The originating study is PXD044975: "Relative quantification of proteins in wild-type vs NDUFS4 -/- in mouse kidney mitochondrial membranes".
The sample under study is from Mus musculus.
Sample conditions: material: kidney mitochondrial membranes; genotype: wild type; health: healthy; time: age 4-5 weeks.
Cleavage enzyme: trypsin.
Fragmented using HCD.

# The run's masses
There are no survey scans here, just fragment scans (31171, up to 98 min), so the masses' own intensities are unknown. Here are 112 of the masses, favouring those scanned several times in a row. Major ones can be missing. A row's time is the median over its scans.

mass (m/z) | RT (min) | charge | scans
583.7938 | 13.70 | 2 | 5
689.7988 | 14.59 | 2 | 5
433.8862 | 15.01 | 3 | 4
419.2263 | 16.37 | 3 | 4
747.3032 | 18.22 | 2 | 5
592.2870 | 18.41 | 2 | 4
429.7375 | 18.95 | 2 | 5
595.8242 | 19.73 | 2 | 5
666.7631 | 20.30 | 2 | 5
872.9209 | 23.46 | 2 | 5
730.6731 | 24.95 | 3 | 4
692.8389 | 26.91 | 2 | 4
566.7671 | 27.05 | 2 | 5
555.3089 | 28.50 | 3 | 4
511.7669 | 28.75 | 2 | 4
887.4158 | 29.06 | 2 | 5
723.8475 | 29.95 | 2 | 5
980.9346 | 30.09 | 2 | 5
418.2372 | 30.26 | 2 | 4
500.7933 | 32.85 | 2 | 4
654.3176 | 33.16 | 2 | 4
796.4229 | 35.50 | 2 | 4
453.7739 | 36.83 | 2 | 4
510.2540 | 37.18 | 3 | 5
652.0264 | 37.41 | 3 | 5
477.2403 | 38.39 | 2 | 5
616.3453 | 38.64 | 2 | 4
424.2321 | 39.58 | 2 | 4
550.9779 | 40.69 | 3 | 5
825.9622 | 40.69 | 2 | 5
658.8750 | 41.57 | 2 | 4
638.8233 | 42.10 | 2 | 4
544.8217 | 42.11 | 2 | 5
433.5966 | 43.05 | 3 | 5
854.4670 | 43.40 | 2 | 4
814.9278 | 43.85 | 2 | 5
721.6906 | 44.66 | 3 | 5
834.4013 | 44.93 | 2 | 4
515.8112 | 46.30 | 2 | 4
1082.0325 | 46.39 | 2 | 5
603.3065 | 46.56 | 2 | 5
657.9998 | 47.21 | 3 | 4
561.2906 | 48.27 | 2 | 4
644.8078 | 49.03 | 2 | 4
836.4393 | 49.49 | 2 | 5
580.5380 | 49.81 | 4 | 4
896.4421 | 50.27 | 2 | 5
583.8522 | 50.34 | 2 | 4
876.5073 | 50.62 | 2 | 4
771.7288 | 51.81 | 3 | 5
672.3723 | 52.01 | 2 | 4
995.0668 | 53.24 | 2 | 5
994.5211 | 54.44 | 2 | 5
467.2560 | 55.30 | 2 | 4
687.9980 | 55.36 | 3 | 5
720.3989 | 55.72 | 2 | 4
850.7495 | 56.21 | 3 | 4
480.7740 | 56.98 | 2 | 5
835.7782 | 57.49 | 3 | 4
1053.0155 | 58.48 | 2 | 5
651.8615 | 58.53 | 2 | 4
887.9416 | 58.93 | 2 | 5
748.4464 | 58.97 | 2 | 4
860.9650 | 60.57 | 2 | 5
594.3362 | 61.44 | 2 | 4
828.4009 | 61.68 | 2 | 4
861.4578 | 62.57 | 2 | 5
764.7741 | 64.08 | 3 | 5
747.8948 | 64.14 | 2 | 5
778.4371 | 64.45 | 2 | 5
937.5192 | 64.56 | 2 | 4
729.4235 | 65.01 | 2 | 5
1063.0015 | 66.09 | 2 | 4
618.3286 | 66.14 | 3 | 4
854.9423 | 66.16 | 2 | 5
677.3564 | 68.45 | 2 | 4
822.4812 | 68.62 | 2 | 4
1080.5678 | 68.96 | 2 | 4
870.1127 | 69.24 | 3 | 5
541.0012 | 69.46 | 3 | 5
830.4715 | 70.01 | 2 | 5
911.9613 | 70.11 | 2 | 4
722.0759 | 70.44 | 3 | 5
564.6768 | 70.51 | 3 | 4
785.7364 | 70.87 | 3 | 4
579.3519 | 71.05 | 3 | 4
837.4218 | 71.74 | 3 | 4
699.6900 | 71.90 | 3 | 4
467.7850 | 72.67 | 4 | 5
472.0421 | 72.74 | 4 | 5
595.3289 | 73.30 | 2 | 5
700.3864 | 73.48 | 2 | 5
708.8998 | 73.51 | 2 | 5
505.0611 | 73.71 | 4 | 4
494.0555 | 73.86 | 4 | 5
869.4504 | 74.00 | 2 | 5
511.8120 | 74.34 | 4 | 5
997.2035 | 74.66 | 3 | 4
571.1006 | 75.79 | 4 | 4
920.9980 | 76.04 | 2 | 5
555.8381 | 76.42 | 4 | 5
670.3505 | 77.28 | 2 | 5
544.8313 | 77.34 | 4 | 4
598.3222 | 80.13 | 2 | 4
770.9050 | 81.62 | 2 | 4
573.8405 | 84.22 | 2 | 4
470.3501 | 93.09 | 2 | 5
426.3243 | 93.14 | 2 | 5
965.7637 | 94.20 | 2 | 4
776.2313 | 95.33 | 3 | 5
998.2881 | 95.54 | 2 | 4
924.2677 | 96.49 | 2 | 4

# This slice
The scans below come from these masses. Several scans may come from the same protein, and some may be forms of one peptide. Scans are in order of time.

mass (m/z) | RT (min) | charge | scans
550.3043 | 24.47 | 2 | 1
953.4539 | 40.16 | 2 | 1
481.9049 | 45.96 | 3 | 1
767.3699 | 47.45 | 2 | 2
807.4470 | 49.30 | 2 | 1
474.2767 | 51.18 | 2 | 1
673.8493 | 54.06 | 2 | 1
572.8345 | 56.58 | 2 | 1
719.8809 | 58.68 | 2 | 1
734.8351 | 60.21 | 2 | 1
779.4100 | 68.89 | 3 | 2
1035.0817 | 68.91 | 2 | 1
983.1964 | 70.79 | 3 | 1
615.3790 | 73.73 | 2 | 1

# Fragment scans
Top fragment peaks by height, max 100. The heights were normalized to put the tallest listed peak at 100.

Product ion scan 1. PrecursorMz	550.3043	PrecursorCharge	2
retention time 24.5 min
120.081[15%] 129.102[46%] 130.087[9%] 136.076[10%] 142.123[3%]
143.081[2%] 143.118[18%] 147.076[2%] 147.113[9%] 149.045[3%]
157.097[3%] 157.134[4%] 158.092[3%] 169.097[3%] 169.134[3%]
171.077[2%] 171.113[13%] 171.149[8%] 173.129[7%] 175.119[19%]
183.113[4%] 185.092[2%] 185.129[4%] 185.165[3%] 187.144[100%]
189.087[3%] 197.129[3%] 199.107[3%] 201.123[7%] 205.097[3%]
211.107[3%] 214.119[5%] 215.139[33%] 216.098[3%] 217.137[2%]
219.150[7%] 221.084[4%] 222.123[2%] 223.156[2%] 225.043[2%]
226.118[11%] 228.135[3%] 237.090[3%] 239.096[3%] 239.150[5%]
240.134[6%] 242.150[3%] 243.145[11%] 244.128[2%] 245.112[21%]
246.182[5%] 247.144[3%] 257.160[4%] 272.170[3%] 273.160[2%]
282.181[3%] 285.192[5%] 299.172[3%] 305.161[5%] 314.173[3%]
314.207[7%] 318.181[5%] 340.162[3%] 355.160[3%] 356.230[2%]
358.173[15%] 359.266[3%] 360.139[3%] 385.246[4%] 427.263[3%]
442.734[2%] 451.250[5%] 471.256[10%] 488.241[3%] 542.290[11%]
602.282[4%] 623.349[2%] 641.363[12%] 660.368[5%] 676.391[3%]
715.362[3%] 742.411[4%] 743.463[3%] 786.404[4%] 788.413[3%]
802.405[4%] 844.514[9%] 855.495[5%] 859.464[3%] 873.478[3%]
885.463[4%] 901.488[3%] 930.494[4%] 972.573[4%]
Peptide matches:
* TIVAINKDPE - very high
Source protein: Electron transfer flavoprotein subunit alpha, mitochondrial (Etfa, Q99LC5)
Labelled peaks: {"187.144": "a2+", "197.129": "b2-H2O+", "215.139": "b2+", "245.112": "y2+", "299.172": "int. AIN", "314.207": "b3+", "356.230": "int. INK", "358.173": "int. NKD", "360.139": "y3+", "385.246": "b4+", "471.256": "int. INKD", "488.241": "y4+", "602.282": "y5+", "715.362": "y6+", "786.404": "y7+", "855.495": "b8+", "885.463": "y8+"}

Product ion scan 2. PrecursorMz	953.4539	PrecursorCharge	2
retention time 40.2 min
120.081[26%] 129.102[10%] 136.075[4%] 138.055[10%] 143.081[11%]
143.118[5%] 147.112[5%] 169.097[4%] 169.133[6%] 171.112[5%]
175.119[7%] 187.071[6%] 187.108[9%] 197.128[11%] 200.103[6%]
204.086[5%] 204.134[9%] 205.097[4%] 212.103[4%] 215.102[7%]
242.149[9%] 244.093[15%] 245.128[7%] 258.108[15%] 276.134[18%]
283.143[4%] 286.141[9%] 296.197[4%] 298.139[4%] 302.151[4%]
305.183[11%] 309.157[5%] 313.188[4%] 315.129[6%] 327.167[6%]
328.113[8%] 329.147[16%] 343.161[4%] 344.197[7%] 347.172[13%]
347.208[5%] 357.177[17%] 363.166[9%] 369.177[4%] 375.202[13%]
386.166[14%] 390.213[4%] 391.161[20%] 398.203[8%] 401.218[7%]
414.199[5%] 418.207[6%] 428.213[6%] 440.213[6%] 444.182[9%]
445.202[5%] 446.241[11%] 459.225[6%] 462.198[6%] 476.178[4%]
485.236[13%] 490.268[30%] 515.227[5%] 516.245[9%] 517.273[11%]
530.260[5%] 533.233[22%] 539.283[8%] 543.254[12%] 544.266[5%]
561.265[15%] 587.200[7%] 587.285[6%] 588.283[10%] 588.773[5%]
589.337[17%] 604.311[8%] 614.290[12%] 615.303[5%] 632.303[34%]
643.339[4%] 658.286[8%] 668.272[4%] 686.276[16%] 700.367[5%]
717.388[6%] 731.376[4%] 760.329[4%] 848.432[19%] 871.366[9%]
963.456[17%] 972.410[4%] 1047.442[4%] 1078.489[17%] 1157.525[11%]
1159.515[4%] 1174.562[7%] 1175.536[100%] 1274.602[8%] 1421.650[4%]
Peptide matches:
* AAVDAGFVPN(+0.98)DMQVGQTGK - very high
Source protein: Electron transfer flavoprotein subunit alpha, mitochondrial (Etfa, Q99LC5)
Labelled peaks: {"120.081": "Imm-F", "129.102": "y1-H2O+", "143.081": "b2+", "143.118": "int. AV-CO", "147.112": "y1+", "169.133": "int. VP-CO", "171.112": "int. AV", "187.071": "int. DA", "187.108": "y2-NH3+", "197.128": "int. VP", "204.134": "y2+", "205.097": "int. GF", "215.102": "int. VD", "242.149": "b3+", "244.093": "int. DAG", "276.134": "int. AGF", "286.141": "int. AVD", "305.183": "y3+", "328.113": "int. PN(+0.98)D", "343.161": "int. VDAG", "344.197": "int. FVP", "357.177": "b4+", "375.202": "int. AGFV", "391.161": "int. DAGF", "401.218": "int. GFVP", "428.213": "b5+", "459.225": "int. FVPN(+0.98)", "485.236": "b6+", "490.268": "y5+", "589.337": "y6+", "604.311": "a7+", "614.290": "b7-H2O+", "632.303": "b7+", "700.367": "y7-NH3+", "717.388": "y7+", "731.376": "b8+", "848.432": "y8+", "963.456": "y9+", "1078.489": "y10+", "1157.525": "y11-H2O+", "1175.536": "y11+", "1274.602": "y12+"}

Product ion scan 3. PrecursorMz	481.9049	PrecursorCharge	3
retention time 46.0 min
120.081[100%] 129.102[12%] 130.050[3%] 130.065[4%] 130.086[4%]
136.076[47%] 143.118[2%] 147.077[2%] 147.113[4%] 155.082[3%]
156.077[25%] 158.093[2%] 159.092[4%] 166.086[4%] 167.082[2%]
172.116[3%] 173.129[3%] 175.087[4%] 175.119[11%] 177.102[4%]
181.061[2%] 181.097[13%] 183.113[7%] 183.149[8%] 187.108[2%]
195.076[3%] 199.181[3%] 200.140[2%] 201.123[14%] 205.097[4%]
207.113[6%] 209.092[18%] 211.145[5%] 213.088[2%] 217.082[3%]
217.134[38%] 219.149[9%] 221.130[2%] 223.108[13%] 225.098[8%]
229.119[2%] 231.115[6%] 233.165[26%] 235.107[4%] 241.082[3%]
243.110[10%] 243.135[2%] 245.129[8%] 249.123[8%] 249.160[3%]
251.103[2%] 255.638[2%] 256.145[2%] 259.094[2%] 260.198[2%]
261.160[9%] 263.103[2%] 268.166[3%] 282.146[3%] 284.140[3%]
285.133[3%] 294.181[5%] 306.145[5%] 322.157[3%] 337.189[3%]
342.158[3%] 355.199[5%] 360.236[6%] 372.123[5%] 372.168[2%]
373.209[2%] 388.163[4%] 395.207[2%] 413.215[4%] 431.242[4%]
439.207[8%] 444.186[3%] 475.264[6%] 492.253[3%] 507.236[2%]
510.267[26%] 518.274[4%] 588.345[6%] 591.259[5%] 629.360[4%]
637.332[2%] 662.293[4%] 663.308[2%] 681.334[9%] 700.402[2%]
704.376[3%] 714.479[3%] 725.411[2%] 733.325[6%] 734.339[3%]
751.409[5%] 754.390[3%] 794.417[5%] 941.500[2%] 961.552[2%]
Peptide matches:
* EEMLFIYSHFK - very high
Source protein: Acyl-CoA-binding protein (Dbi, P31786)
Labelled peaks: {"120.081": "Imm-F", "129.102": "y1-H2O+", "130.086": "y1-NH3+", "136.076": "Imm-Y", "147.113": "y1+", "241.082": "b2-H2O+", "259.094": "b2+", "294.181": "y2+", "372.123": "b3-H2O+", "372.168": "int. SHF", "388.163": "int. YSH", "431.242": "y3+", "518.274": "y4+", "681.334": "y5+", "794.417": "y6+", "941.500": "y7+"}

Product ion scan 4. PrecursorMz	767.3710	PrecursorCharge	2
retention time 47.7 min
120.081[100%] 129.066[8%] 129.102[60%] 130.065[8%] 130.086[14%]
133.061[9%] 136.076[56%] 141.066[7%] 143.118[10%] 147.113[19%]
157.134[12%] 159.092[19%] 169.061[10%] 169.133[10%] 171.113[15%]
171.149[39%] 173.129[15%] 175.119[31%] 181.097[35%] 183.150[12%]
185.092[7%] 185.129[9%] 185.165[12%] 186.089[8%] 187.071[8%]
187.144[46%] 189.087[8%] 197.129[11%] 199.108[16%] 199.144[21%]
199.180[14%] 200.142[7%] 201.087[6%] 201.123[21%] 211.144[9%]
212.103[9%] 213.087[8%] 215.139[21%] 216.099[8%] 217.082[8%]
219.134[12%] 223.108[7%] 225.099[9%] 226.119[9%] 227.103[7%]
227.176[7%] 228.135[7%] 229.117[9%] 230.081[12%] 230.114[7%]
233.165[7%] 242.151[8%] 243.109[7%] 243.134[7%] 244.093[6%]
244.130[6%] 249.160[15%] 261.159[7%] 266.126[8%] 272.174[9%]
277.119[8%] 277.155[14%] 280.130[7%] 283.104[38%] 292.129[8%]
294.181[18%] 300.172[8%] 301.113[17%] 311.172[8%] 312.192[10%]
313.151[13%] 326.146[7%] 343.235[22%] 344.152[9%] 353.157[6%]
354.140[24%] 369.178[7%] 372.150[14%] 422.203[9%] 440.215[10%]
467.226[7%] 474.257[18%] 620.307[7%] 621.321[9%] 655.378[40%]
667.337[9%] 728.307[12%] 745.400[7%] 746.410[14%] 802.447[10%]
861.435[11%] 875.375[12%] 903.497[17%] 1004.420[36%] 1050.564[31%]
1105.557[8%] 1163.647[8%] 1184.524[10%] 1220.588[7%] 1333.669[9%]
Peptide matches:
* HQSGGNFFEPTLLS - moderate
Source protein: Succinate-semialdehyde dehydrogenase, mitochondrial (Aldh5a1, Q8BWF0), if the peptide is right
Labelled peaks: {"120.081": "Imm-F", "201.123": "y2-H2O+", "219.134": "y2+", "266.126": "b2+", "353.157": "b3+", "728.307": "b7+", "875.375": "b8+", "1004.420": "b9+", "1184.524": "b11-H2O+"}

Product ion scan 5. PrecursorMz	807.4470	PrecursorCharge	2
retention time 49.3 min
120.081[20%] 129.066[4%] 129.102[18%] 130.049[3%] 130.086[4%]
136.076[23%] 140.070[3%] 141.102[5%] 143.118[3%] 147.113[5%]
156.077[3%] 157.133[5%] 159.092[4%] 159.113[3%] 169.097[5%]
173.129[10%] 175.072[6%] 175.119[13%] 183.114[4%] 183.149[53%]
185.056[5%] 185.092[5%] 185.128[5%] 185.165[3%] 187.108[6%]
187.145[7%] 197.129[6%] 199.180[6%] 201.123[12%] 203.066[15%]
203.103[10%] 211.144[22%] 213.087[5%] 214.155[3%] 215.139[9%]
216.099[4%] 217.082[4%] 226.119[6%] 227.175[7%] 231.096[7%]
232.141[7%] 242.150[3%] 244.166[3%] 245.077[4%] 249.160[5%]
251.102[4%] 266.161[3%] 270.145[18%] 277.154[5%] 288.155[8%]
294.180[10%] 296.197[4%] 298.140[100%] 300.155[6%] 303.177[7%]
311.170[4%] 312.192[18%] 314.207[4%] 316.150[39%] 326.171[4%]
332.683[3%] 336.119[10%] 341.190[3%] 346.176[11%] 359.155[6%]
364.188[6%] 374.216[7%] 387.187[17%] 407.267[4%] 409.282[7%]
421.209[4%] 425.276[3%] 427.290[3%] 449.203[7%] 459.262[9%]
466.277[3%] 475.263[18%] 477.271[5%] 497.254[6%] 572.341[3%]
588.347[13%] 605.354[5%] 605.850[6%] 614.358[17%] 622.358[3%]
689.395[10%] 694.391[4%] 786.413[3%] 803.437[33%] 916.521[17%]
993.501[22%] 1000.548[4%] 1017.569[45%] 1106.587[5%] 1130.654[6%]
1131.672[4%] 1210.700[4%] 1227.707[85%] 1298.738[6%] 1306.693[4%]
Peptide matches:
* DSLAPITLNTITAAGR - very high
Source protein: Electron transfer flavoprotein subunit alpha, mitochondrial (Etfa, Q99LC5)
Labelled peaks: {"129.066": "int. AG", "141.102": "int. AP-CO", "157.133": "int. LA-CO", "169.097": "int. AP", "173.129": "int. SL-CO", "175.072": "a2+", "175.119": "y1+", "183.114": "int. SL-H2O", "183.149": "int. PI-CO", "185.056": "b2-H2O+", "185.128": "int. LA", "187.145": "int. IT-CO", "197.129": "int. IT-H2O", "201.123": "int. SL", "203.066": "b2+", "211.144": "int. PI", "215.139": "int. IT", "216.099": "int. NT", "232.141": "y2+", "288.155": "a3+", "294.180": "int. PIT-H2O", "298.140": "b3-H2O+", "303.177": "y3+", "312.192": "int. PIT", "316.150": "b3+", "374.216": "y4+", "387.187": "b4+", "425.276": "int. PITL", "475.263": "y5+", "588.347": "y6+", "605.354": "y12-H2O++", "605.850": "y12-NH3++", "614.358": "y12++", "689.395": "y7+", "786.413": "y8-NH3+", "803.437": "y8+", "916.521": "y9+", "1000.548": "y10-NH3+", "1017.569": "y10+", "1130.654": "y11+", "1227.707": "y12+", "1298.738": "y13+"}

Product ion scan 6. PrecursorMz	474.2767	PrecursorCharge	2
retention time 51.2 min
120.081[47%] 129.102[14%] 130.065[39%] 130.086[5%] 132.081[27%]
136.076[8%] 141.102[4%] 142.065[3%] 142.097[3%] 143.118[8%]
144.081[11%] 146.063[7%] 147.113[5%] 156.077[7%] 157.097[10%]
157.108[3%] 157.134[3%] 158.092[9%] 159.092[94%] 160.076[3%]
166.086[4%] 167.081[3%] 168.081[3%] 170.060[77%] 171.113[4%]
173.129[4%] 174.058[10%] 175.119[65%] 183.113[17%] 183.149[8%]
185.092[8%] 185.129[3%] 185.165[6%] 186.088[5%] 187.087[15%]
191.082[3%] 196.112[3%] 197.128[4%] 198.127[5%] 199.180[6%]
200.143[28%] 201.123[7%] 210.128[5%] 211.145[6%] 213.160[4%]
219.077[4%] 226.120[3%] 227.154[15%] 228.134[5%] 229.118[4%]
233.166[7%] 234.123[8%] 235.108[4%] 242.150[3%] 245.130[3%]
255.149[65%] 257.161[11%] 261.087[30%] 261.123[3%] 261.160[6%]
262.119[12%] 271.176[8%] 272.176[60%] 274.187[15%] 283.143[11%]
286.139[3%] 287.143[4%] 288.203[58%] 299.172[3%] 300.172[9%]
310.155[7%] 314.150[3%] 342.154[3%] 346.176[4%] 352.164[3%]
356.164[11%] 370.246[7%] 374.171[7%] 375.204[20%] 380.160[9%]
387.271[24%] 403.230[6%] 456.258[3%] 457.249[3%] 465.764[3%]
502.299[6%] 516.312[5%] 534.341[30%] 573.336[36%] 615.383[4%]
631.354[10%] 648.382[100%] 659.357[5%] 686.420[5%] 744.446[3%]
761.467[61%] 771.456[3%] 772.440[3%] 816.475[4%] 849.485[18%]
Peptide matches:
* WLNFLVR - very high
Source protein: Dimethylaniline monooxygenase [N-oxide-forming] 4 (Fmo4, Q8VHG0)
Labelled peaks: {"120.081": "Imm-F", "157.108": "y1-H2O+", "158.092": "y1-NH3+", "159.092": "Imm-W", "175.119": "y1+", "257.161": "y2-NH3+", "272.176": "a2+", "274.187": "y2+", "300.172": "b2+", "370.246": "y3-NH3+", "375.204": "int. LNF", "387.271": "y3+", "465.764": "p-NH3++", "534.341": "y4+", "631.354": "y5-NH3+", "648.382": "y5+", "744.446": "y6-NH3+", "761.467": "y6+"}

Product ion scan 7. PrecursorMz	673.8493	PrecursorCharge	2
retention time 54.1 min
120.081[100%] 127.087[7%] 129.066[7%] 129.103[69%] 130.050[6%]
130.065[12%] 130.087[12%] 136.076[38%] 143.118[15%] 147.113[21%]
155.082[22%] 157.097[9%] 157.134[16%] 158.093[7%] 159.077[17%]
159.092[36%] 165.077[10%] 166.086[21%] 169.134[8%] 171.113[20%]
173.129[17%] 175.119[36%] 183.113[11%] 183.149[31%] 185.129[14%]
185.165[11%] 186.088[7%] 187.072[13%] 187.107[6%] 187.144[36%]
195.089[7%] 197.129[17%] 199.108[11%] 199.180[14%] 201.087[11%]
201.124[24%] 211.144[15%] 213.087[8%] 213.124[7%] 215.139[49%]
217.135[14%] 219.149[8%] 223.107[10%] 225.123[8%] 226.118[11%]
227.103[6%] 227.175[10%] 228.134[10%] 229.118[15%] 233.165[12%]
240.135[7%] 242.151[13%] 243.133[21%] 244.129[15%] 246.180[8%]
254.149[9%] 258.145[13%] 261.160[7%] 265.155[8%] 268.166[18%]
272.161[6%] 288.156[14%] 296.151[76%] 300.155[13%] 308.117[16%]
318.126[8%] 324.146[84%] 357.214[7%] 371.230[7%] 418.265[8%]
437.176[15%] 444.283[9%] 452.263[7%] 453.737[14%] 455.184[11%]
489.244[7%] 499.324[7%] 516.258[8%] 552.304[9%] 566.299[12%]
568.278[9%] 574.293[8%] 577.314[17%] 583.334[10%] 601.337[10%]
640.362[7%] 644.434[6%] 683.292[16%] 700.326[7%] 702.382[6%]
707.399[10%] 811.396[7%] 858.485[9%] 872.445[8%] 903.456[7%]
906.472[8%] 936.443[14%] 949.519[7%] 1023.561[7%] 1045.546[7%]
Peptide matches:
* HWMLDKLTGVF - very high
Source protein: Small ribosomal subunit protein eS4 (Rps4x, P62702)
Labelled peaks: {"120.081": "Imm-F", "159.092": "Imm-W", "166.086": "y1+", "240.135": "int. TGV-H2O", "254.149": "int. LTG-H2O", "258.145": "int. TGV", "265.155": "y2+", "272.161": "int. LTG", "296.151": "a2+", "324.146": "b2+", "357.214": "int. LDK", "371.230": "int. LTGV", "437.176": "b3-H2O+", "453.737": "b7-H2O++", "455.184": "b3+", "568.278": "b4+", "683.292": "b5+", "811.396": "b6+", "906.472": "b7-H2O+", "1023.561": "y9+"}

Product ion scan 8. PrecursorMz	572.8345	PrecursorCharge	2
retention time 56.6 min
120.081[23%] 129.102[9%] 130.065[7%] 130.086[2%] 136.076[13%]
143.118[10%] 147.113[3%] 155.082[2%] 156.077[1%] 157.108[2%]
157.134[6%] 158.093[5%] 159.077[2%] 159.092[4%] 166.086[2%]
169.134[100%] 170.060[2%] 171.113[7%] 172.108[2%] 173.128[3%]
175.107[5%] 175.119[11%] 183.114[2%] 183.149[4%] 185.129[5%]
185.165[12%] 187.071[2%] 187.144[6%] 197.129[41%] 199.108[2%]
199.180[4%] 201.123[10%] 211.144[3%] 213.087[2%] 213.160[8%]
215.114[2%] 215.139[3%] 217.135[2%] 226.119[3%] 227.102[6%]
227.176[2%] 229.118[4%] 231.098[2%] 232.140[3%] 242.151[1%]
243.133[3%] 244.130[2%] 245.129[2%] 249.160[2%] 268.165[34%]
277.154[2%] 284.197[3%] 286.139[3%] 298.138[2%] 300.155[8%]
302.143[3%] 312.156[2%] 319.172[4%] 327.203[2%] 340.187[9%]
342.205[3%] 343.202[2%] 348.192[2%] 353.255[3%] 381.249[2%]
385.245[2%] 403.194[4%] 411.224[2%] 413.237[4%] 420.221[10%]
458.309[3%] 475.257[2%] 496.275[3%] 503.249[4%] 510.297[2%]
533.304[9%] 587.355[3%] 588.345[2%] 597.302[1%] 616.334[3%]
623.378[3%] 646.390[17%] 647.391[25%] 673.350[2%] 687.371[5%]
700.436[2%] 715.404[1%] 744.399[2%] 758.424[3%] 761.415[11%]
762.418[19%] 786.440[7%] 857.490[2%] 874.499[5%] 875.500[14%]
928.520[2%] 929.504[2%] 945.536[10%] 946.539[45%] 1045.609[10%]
Peptide matches:
* IVAPELYIAVG - moderate
Source protein: Electron transfer flavoprotein subunit alpha, mitochondrial (Etfa, Q99LC5), if the peptide is right
Labelled peaks: {"136.076": "Imm-Y", "175.107": "y2+", "185.165": "a2+", "213.160": "b2+", "284.197": "b3+", "353.255": "a4+", "381.249": "b4+", "510.297": "b5+", "623.378": "b6+", "786.440": "b7+"}

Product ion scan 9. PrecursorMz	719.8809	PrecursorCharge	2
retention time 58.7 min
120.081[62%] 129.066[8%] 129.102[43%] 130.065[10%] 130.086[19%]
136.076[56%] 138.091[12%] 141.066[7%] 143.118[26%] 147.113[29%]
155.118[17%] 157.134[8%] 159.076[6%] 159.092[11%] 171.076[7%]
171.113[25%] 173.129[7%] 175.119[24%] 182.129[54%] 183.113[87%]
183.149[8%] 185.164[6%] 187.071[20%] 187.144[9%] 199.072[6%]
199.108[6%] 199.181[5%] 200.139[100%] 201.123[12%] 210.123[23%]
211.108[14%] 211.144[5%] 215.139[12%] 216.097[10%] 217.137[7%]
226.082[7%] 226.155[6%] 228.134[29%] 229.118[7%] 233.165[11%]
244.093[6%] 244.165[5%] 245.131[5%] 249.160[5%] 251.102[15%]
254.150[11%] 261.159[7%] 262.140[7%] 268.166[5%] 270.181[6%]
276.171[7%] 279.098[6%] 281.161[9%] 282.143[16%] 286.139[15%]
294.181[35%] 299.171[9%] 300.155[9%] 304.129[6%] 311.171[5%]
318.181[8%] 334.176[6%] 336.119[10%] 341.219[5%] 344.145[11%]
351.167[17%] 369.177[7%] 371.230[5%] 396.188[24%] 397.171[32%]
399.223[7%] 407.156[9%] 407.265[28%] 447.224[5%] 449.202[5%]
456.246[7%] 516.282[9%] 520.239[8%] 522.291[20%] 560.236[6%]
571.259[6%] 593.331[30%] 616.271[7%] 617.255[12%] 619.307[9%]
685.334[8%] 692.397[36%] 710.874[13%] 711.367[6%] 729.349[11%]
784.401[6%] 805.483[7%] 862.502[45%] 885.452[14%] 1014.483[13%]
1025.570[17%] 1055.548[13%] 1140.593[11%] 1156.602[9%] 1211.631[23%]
Peptide matches:
* QVADYGIVADLFK - very high
Source protein: Electron transfer flavoprotein subunit alpha, mitochondrial (Etfa, Q99LC5)
Labelled peaks: {"120.081": "Imm-F", "129.102": "y1-H2O+", "130.086": "y1-NH3+", "136.076": "Imm-Y", "143.118": "int. VA-CO", "147.113": "y1+", "159.076": "int. AD-CO", "171.113": "int. VA", "187.071": "int. AD", "200.139": "a2+", "201.123": "int. DL-CO", "210.123": "b2-H2O+", "211.108": "b2-NH3+", "228.134": "b2+", "229.118": "int. DL", "233.165": "int. LF-CO", "251.102": "int. DY-CO", "261.159": "int. LF", "270.181": "int. GIV", "276.171": "y2-H2O+", "279.098": "int. DY", "281.161": "b3-H2O+", "282.143": "b3-NH3+", "286.139": "int. VAD", "294.181": "y2+", "299.171": "b3+", "300.155": "int. ADL", "334.176": "int. YGI", "336.119": "int. DYG", "341.219": "int. GIVA", "396.188": "b4-H2O+", "397.171": "b4-NH3+", "399.223": "int. IVAD", "407.156": "int. ADYG", "407.265": "y3+", "447.224": "int. ADLF", "449.202": "int. VADY", "522.291": "y4+", "560.236": "b5-NH3+", "593.331": "y5+", "616.271": "b6-H2O+", "617.255": "b6-NH3+", "692.397": "y6+", "710.874": "p-H2O++", "711.367": "p-NH3++", "729.349": "b7-H2O+", "805.483": "y7+", "862.502": "y8+", "1014.483": "b10-H2O+", "1025.570": "y9+", "1140.593": "y10+", "1211.631": "y11+"}

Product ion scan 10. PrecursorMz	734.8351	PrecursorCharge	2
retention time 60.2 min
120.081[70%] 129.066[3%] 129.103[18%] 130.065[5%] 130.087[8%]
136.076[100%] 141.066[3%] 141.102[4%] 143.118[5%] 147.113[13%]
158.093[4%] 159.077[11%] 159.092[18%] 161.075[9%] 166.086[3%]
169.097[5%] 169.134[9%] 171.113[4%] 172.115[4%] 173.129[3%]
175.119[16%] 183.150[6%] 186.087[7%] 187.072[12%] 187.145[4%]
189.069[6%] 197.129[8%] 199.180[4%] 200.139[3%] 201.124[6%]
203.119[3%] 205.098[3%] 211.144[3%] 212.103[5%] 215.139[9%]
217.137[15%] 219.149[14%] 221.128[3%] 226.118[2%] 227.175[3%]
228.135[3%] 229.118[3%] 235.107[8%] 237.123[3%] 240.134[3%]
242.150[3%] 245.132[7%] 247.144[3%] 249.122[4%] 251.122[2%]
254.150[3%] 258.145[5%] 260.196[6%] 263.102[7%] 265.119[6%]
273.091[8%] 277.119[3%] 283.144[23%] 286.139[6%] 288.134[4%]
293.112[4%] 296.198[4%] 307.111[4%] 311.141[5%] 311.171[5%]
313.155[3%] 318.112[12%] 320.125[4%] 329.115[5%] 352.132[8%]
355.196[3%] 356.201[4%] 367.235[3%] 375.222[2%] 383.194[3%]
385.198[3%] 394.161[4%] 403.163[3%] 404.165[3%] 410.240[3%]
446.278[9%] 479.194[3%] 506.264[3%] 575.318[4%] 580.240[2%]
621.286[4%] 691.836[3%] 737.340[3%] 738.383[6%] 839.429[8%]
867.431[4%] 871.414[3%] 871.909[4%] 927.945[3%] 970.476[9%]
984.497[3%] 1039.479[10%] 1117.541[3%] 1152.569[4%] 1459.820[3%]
Peptide matches:
* GMYFMTYEWLK - very high
Source protein: Mitochondrial carnitine/acylcarnitine carrier protein (Slc25a20, Q9Z2Z6)
Labelled peaks: {"120.081": "Imm-F", "129.103": "y1-H2O+", "130.087": "y1-NH3+", "136.076": "Imm-Y", "147.113": "y1+", "159.092": "Imm-W", "161.075": "a2+", "189.069": "b2+", "260.196": "y2+", "352.132": "b3+", "394.161": "int. TYE", "446.278": "y3+", "479.194": "int. YEW", "575.318": "y4+", "580.240": "int. TYEW", "738.383": "y5+", "839.429": "y6+", "970.476": "y7+", "1117.541": "y8+"}

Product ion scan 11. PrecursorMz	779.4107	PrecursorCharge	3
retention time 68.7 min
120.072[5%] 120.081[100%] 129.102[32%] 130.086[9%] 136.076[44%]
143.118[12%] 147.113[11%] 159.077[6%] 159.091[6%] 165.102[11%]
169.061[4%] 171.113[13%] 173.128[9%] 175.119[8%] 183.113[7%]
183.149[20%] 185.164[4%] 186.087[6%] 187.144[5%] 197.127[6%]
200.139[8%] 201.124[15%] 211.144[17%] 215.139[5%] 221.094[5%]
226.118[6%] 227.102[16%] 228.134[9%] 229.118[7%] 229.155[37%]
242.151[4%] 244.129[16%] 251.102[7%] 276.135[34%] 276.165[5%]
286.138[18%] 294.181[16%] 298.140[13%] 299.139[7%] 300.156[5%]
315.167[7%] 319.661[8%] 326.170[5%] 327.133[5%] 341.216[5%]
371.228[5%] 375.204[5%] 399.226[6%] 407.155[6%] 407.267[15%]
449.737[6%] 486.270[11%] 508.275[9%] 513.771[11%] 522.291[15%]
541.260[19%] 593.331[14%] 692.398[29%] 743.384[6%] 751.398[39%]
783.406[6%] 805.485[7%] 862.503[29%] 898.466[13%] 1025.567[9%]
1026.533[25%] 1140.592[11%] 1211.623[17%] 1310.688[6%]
Relative to scan 9, the neutral mass is about 897.46 Da heavier. The peaks in common include that scan's y4+, y5+, y6+, y7+, y8+, y9+, y10+ and y11+.
Peptide matches:
* KDPEAPIFQVADYGIVADLFK - very high
Source protein: Electron transfer flavoprotein subunit alpha, mitochondrial (Etfa, Q99LC5)
Labelled peaks: {"120.081": "Imm-F", "129.102": "y1-H2O+", "130.086": "y1-NH3+", "136.076": "Imm-Y", "143.118": "int. VA-CO", "147.113": "y1+", "171.113": "int. VA", "183.149": "int. PI-CO", "200.139": "int. QV-CO", "201.124": "int. DL-CO", "211.144": "int. PI", "221.094": "int. YG", "226.118": "b2-H2O+", "227.102": "b2-NH3+", "228.134": "int. QV", "229.118": "int. DL", "244.129": "b2+", "276.135": "int. FQ", "286.138": "int. VAD", "294.181": "y2+", "298.140": "int. PEA", "300.156": "int. ADL", "319.661": "b6++", "341.216": "int. GIVA", "375.204": "int. FQV", "399.226": "int. IVAD", "407.155": "int. ADYG", "407.267": "y3+", "449.737": "b8++", "486.270": "int. PIFQ", "508.275": "int. PEAPI", "513.771": "b9++", "522.291": "y4+", "541.260": "b5+", "593.331": "y5+", "692.398": "y6+", "751.398": "b7+", "805.485": "y7+", "862.503": "y8+", "898.466": "b8+", "1025.567": "y9+", "1026.533": "b9+", "1140.592": "y10+", "1211.623": "y11+", "1310.688": "y12+"}

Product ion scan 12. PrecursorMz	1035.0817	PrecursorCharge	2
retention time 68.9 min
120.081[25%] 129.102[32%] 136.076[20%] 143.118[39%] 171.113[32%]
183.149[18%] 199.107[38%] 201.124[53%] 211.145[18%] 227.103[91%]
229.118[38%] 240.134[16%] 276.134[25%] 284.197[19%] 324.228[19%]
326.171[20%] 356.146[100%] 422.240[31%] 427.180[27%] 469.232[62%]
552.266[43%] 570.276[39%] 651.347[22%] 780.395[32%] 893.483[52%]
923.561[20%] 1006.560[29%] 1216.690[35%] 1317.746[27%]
Peptide matches:
* GLLPEELTPLILETQKQF - very high
Source protein: Electron transfer flavoprotein subunit alpha, mitochondrial (Etfa, Q99LC5)
Labelled peaks: {"120.081": "Imm-F", "143.118": "a2+", "171.113": "b2+", "276.134": "y2-H2O+", "284.197": "b3+", "324.228": "int. LLP", "356.146": "int. PEE", "422.240": "y3+", "469.232": "int. LPEE", "570.276": "int. PEELT", "651.347": "y5+", "780.395": "y6+", "893.483": "y7+", "1006.560": "y8+", "1216.690": "y10+", "1317.746": "y11+"}

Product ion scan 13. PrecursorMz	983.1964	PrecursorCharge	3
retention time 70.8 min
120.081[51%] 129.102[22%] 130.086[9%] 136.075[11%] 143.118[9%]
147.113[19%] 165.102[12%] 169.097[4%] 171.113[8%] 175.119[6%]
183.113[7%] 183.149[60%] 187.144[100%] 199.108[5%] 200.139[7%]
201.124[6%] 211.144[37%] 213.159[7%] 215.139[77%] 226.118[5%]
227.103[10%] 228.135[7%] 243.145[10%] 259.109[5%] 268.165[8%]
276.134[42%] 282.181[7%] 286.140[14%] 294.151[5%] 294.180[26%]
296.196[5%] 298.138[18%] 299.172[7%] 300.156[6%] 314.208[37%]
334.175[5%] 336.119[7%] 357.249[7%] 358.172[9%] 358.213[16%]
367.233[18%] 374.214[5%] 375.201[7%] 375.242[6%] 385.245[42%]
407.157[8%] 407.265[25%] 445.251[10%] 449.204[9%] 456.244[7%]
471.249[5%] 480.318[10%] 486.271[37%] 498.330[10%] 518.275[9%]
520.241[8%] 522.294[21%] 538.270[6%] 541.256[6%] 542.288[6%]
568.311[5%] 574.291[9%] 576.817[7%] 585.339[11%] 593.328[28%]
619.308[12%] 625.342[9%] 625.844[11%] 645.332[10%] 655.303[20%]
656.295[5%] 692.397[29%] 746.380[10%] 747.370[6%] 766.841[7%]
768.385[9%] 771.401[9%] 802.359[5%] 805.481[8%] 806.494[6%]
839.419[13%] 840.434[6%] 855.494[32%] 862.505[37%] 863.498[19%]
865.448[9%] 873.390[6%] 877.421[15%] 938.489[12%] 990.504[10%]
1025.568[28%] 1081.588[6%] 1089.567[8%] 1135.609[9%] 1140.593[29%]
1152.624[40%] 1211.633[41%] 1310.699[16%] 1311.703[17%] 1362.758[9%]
Compared with scan 11, this peptide measures about 611.36 Da heavier. Shared peaks include that scan's y5+, y6+, y7+, y8+, y9+, y10+, y11+ and y12+. Shifted by that mass, divided by the ion's charge: that scan's b2+ to 855.494 (b8+ here), b5+ to 1152.624 (b11+ here), b6++ to 625.342 (b12++ here), b7+ to 1362.758 (b13+ here).
Peptide matches:
* TIVAINKDPEAPIFQVADYGIVADLFK - very high
Source protein: Electron transfer flavoprotein subunit alpha, mitochondrial (Etfa, Q99LC5)
Labelled peaks: {"120.081": "Imm-F", "129.102": "y1-H2O+", "130.086": "y1-NH3+", "136.075": "Imm-Y", "143.118": "int. VA-CO", "147.113": "y1+", "169.097": "int. AP", "171.113": "int. VA", "183.149": "int. PI-CO", "187.144": "a2+", "199.108": "int. PE-CO", "200.139": "int. IN-CO", "211.144": "int. PI", "213.159": "int. IV", "215.139": "b2+", "227.103": "int. PE", "228.135": "int. IN", "243.145": "int. NK", "276.134": "int. FQ", "282.181": "int. API", "286.140": "int. VAD", "294.180": "y2+", "296.196": "b3-H2O+", "298.138": "int. PEA", "299.172": "int. AIN", "300.156": "int. ADL", "314.208": "b3+", "334.175": "int. YGI", "336.119": "int. DYG", "357.249": "a4+", "358.172": "int. NKD", "358.213": "int. PIF", "367.233": "b4-H2O+", "375.201": "int. FQV", "385.245": "b4+", "407.157": "int. ADYG", "407.265": "y3+", "449.204": "int. VADY", "480.318": "b5-H2O+", "486.271": "int. PIFQ", "498.330": "b5+", "522.294": "y4+", "576.817": "b11++", "585.339": "int. PIFQV", "593.328": "y5+", "625.342": "b12++", "625.844": "b12++ isotope", "692.397": "y6+", "805.481": "y7+", "855.494": "b8+", "862.505": "y8+", "1025.568": "y9+", "1081.588": "b10+", "1135.609": "b11-NH3+", "1140.593": "y10+", "1152.624": "b11+", "1211.633": "y11+", "1310.699": "y12+", "1311.703": "y12+ isotope", "1362.758": "b13+"}

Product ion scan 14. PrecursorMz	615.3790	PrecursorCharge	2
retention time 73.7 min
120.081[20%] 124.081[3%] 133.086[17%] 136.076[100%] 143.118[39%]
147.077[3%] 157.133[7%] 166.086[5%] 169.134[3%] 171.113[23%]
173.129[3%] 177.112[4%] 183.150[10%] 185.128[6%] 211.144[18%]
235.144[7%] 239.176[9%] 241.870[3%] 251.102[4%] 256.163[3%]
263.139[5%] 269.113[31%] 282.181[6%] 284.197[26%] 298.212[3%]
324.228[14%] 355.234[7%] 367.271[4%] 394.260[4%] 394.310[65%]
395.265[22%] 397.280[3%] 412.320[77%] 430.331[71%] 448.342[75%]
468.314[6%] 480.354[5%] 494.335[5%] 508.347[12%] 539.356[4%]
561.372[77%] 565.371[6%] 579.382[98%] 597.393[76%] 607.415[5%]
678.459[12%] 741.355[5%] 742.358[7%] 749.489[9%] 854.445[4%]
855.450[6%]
Peptide matches:
* AVLAPLIALVYS - high
Source protein: Thioredoxin-related transmembrane protein 2 (Tmx2, Q9D710)
Labelled peaks: {"136.076": "Imm-Y", "143.118": "a2+", "171.113": "b2+", "251.102": "y2-H2O+", "269.113": "y2+", "282.181": "int. LAP", "284.197": "b3+", "298.212": "int. LIA", "324.228": "int. PLI", "355.234": "b4+", "395.265": "int. LAPL", "397.280": "int. IALV", "508.347": "int. PLIAL", "565.371": "b6+", "607.415": "int. PLIALV", "678.459": "b7+", "749.489": "b8+"}

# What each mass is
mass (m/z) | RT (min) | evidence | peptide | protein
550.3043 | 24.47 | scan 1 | TIVAINKDPE | Etfa
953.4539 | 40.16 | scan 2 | AAVDAGFVPN(+0.98)DMQVGQTGK | Etfa
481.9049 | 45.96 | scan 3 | EEMLFIYSHFK | Dbi
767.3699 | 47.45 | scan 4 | HQSGGNFFEPTLLS (uncertain) | Aldh5a1, if the peptide is right
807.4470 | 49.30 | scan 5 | DSLAPITLNTITAAGR | Etfa
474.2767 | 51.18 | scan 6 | WLNFLVR | Fmo4
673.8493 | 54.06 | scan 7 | HWMLDKLTGVF | Rps4x
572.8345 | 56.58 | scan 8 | IVAPELYIAVG (uncertain) | Etfa, if the peptide is right
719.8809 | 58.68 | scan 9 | QVADYGIVADLFK | Etfa
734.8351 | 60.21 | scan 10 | GMYFMTYEWLK | Slc25a20
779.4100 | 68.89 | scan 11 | KDPEAPIFQVADYGIVADLFK | Etfa
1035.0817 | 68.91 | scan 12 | GLLPEELTPLILETQKQF | Etfa
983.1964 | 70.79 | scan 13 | TIVAINKDPEAPIFQVADYGIVADLFK | Etfa
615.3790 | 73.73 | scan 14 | AVLAPLIALVYS | Tmx2

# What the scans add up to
- Scans 1, 2, 5, 9, 11, 12 and 13: 7 peptides of Electron transfer flavoprotein subunit alpha, mitochondrial (Etfa, Q99LC5). These scans cover residues 31-46, 86-103, 250-268 and 295-321 of its 333 residues. Scan 8 may belong here too.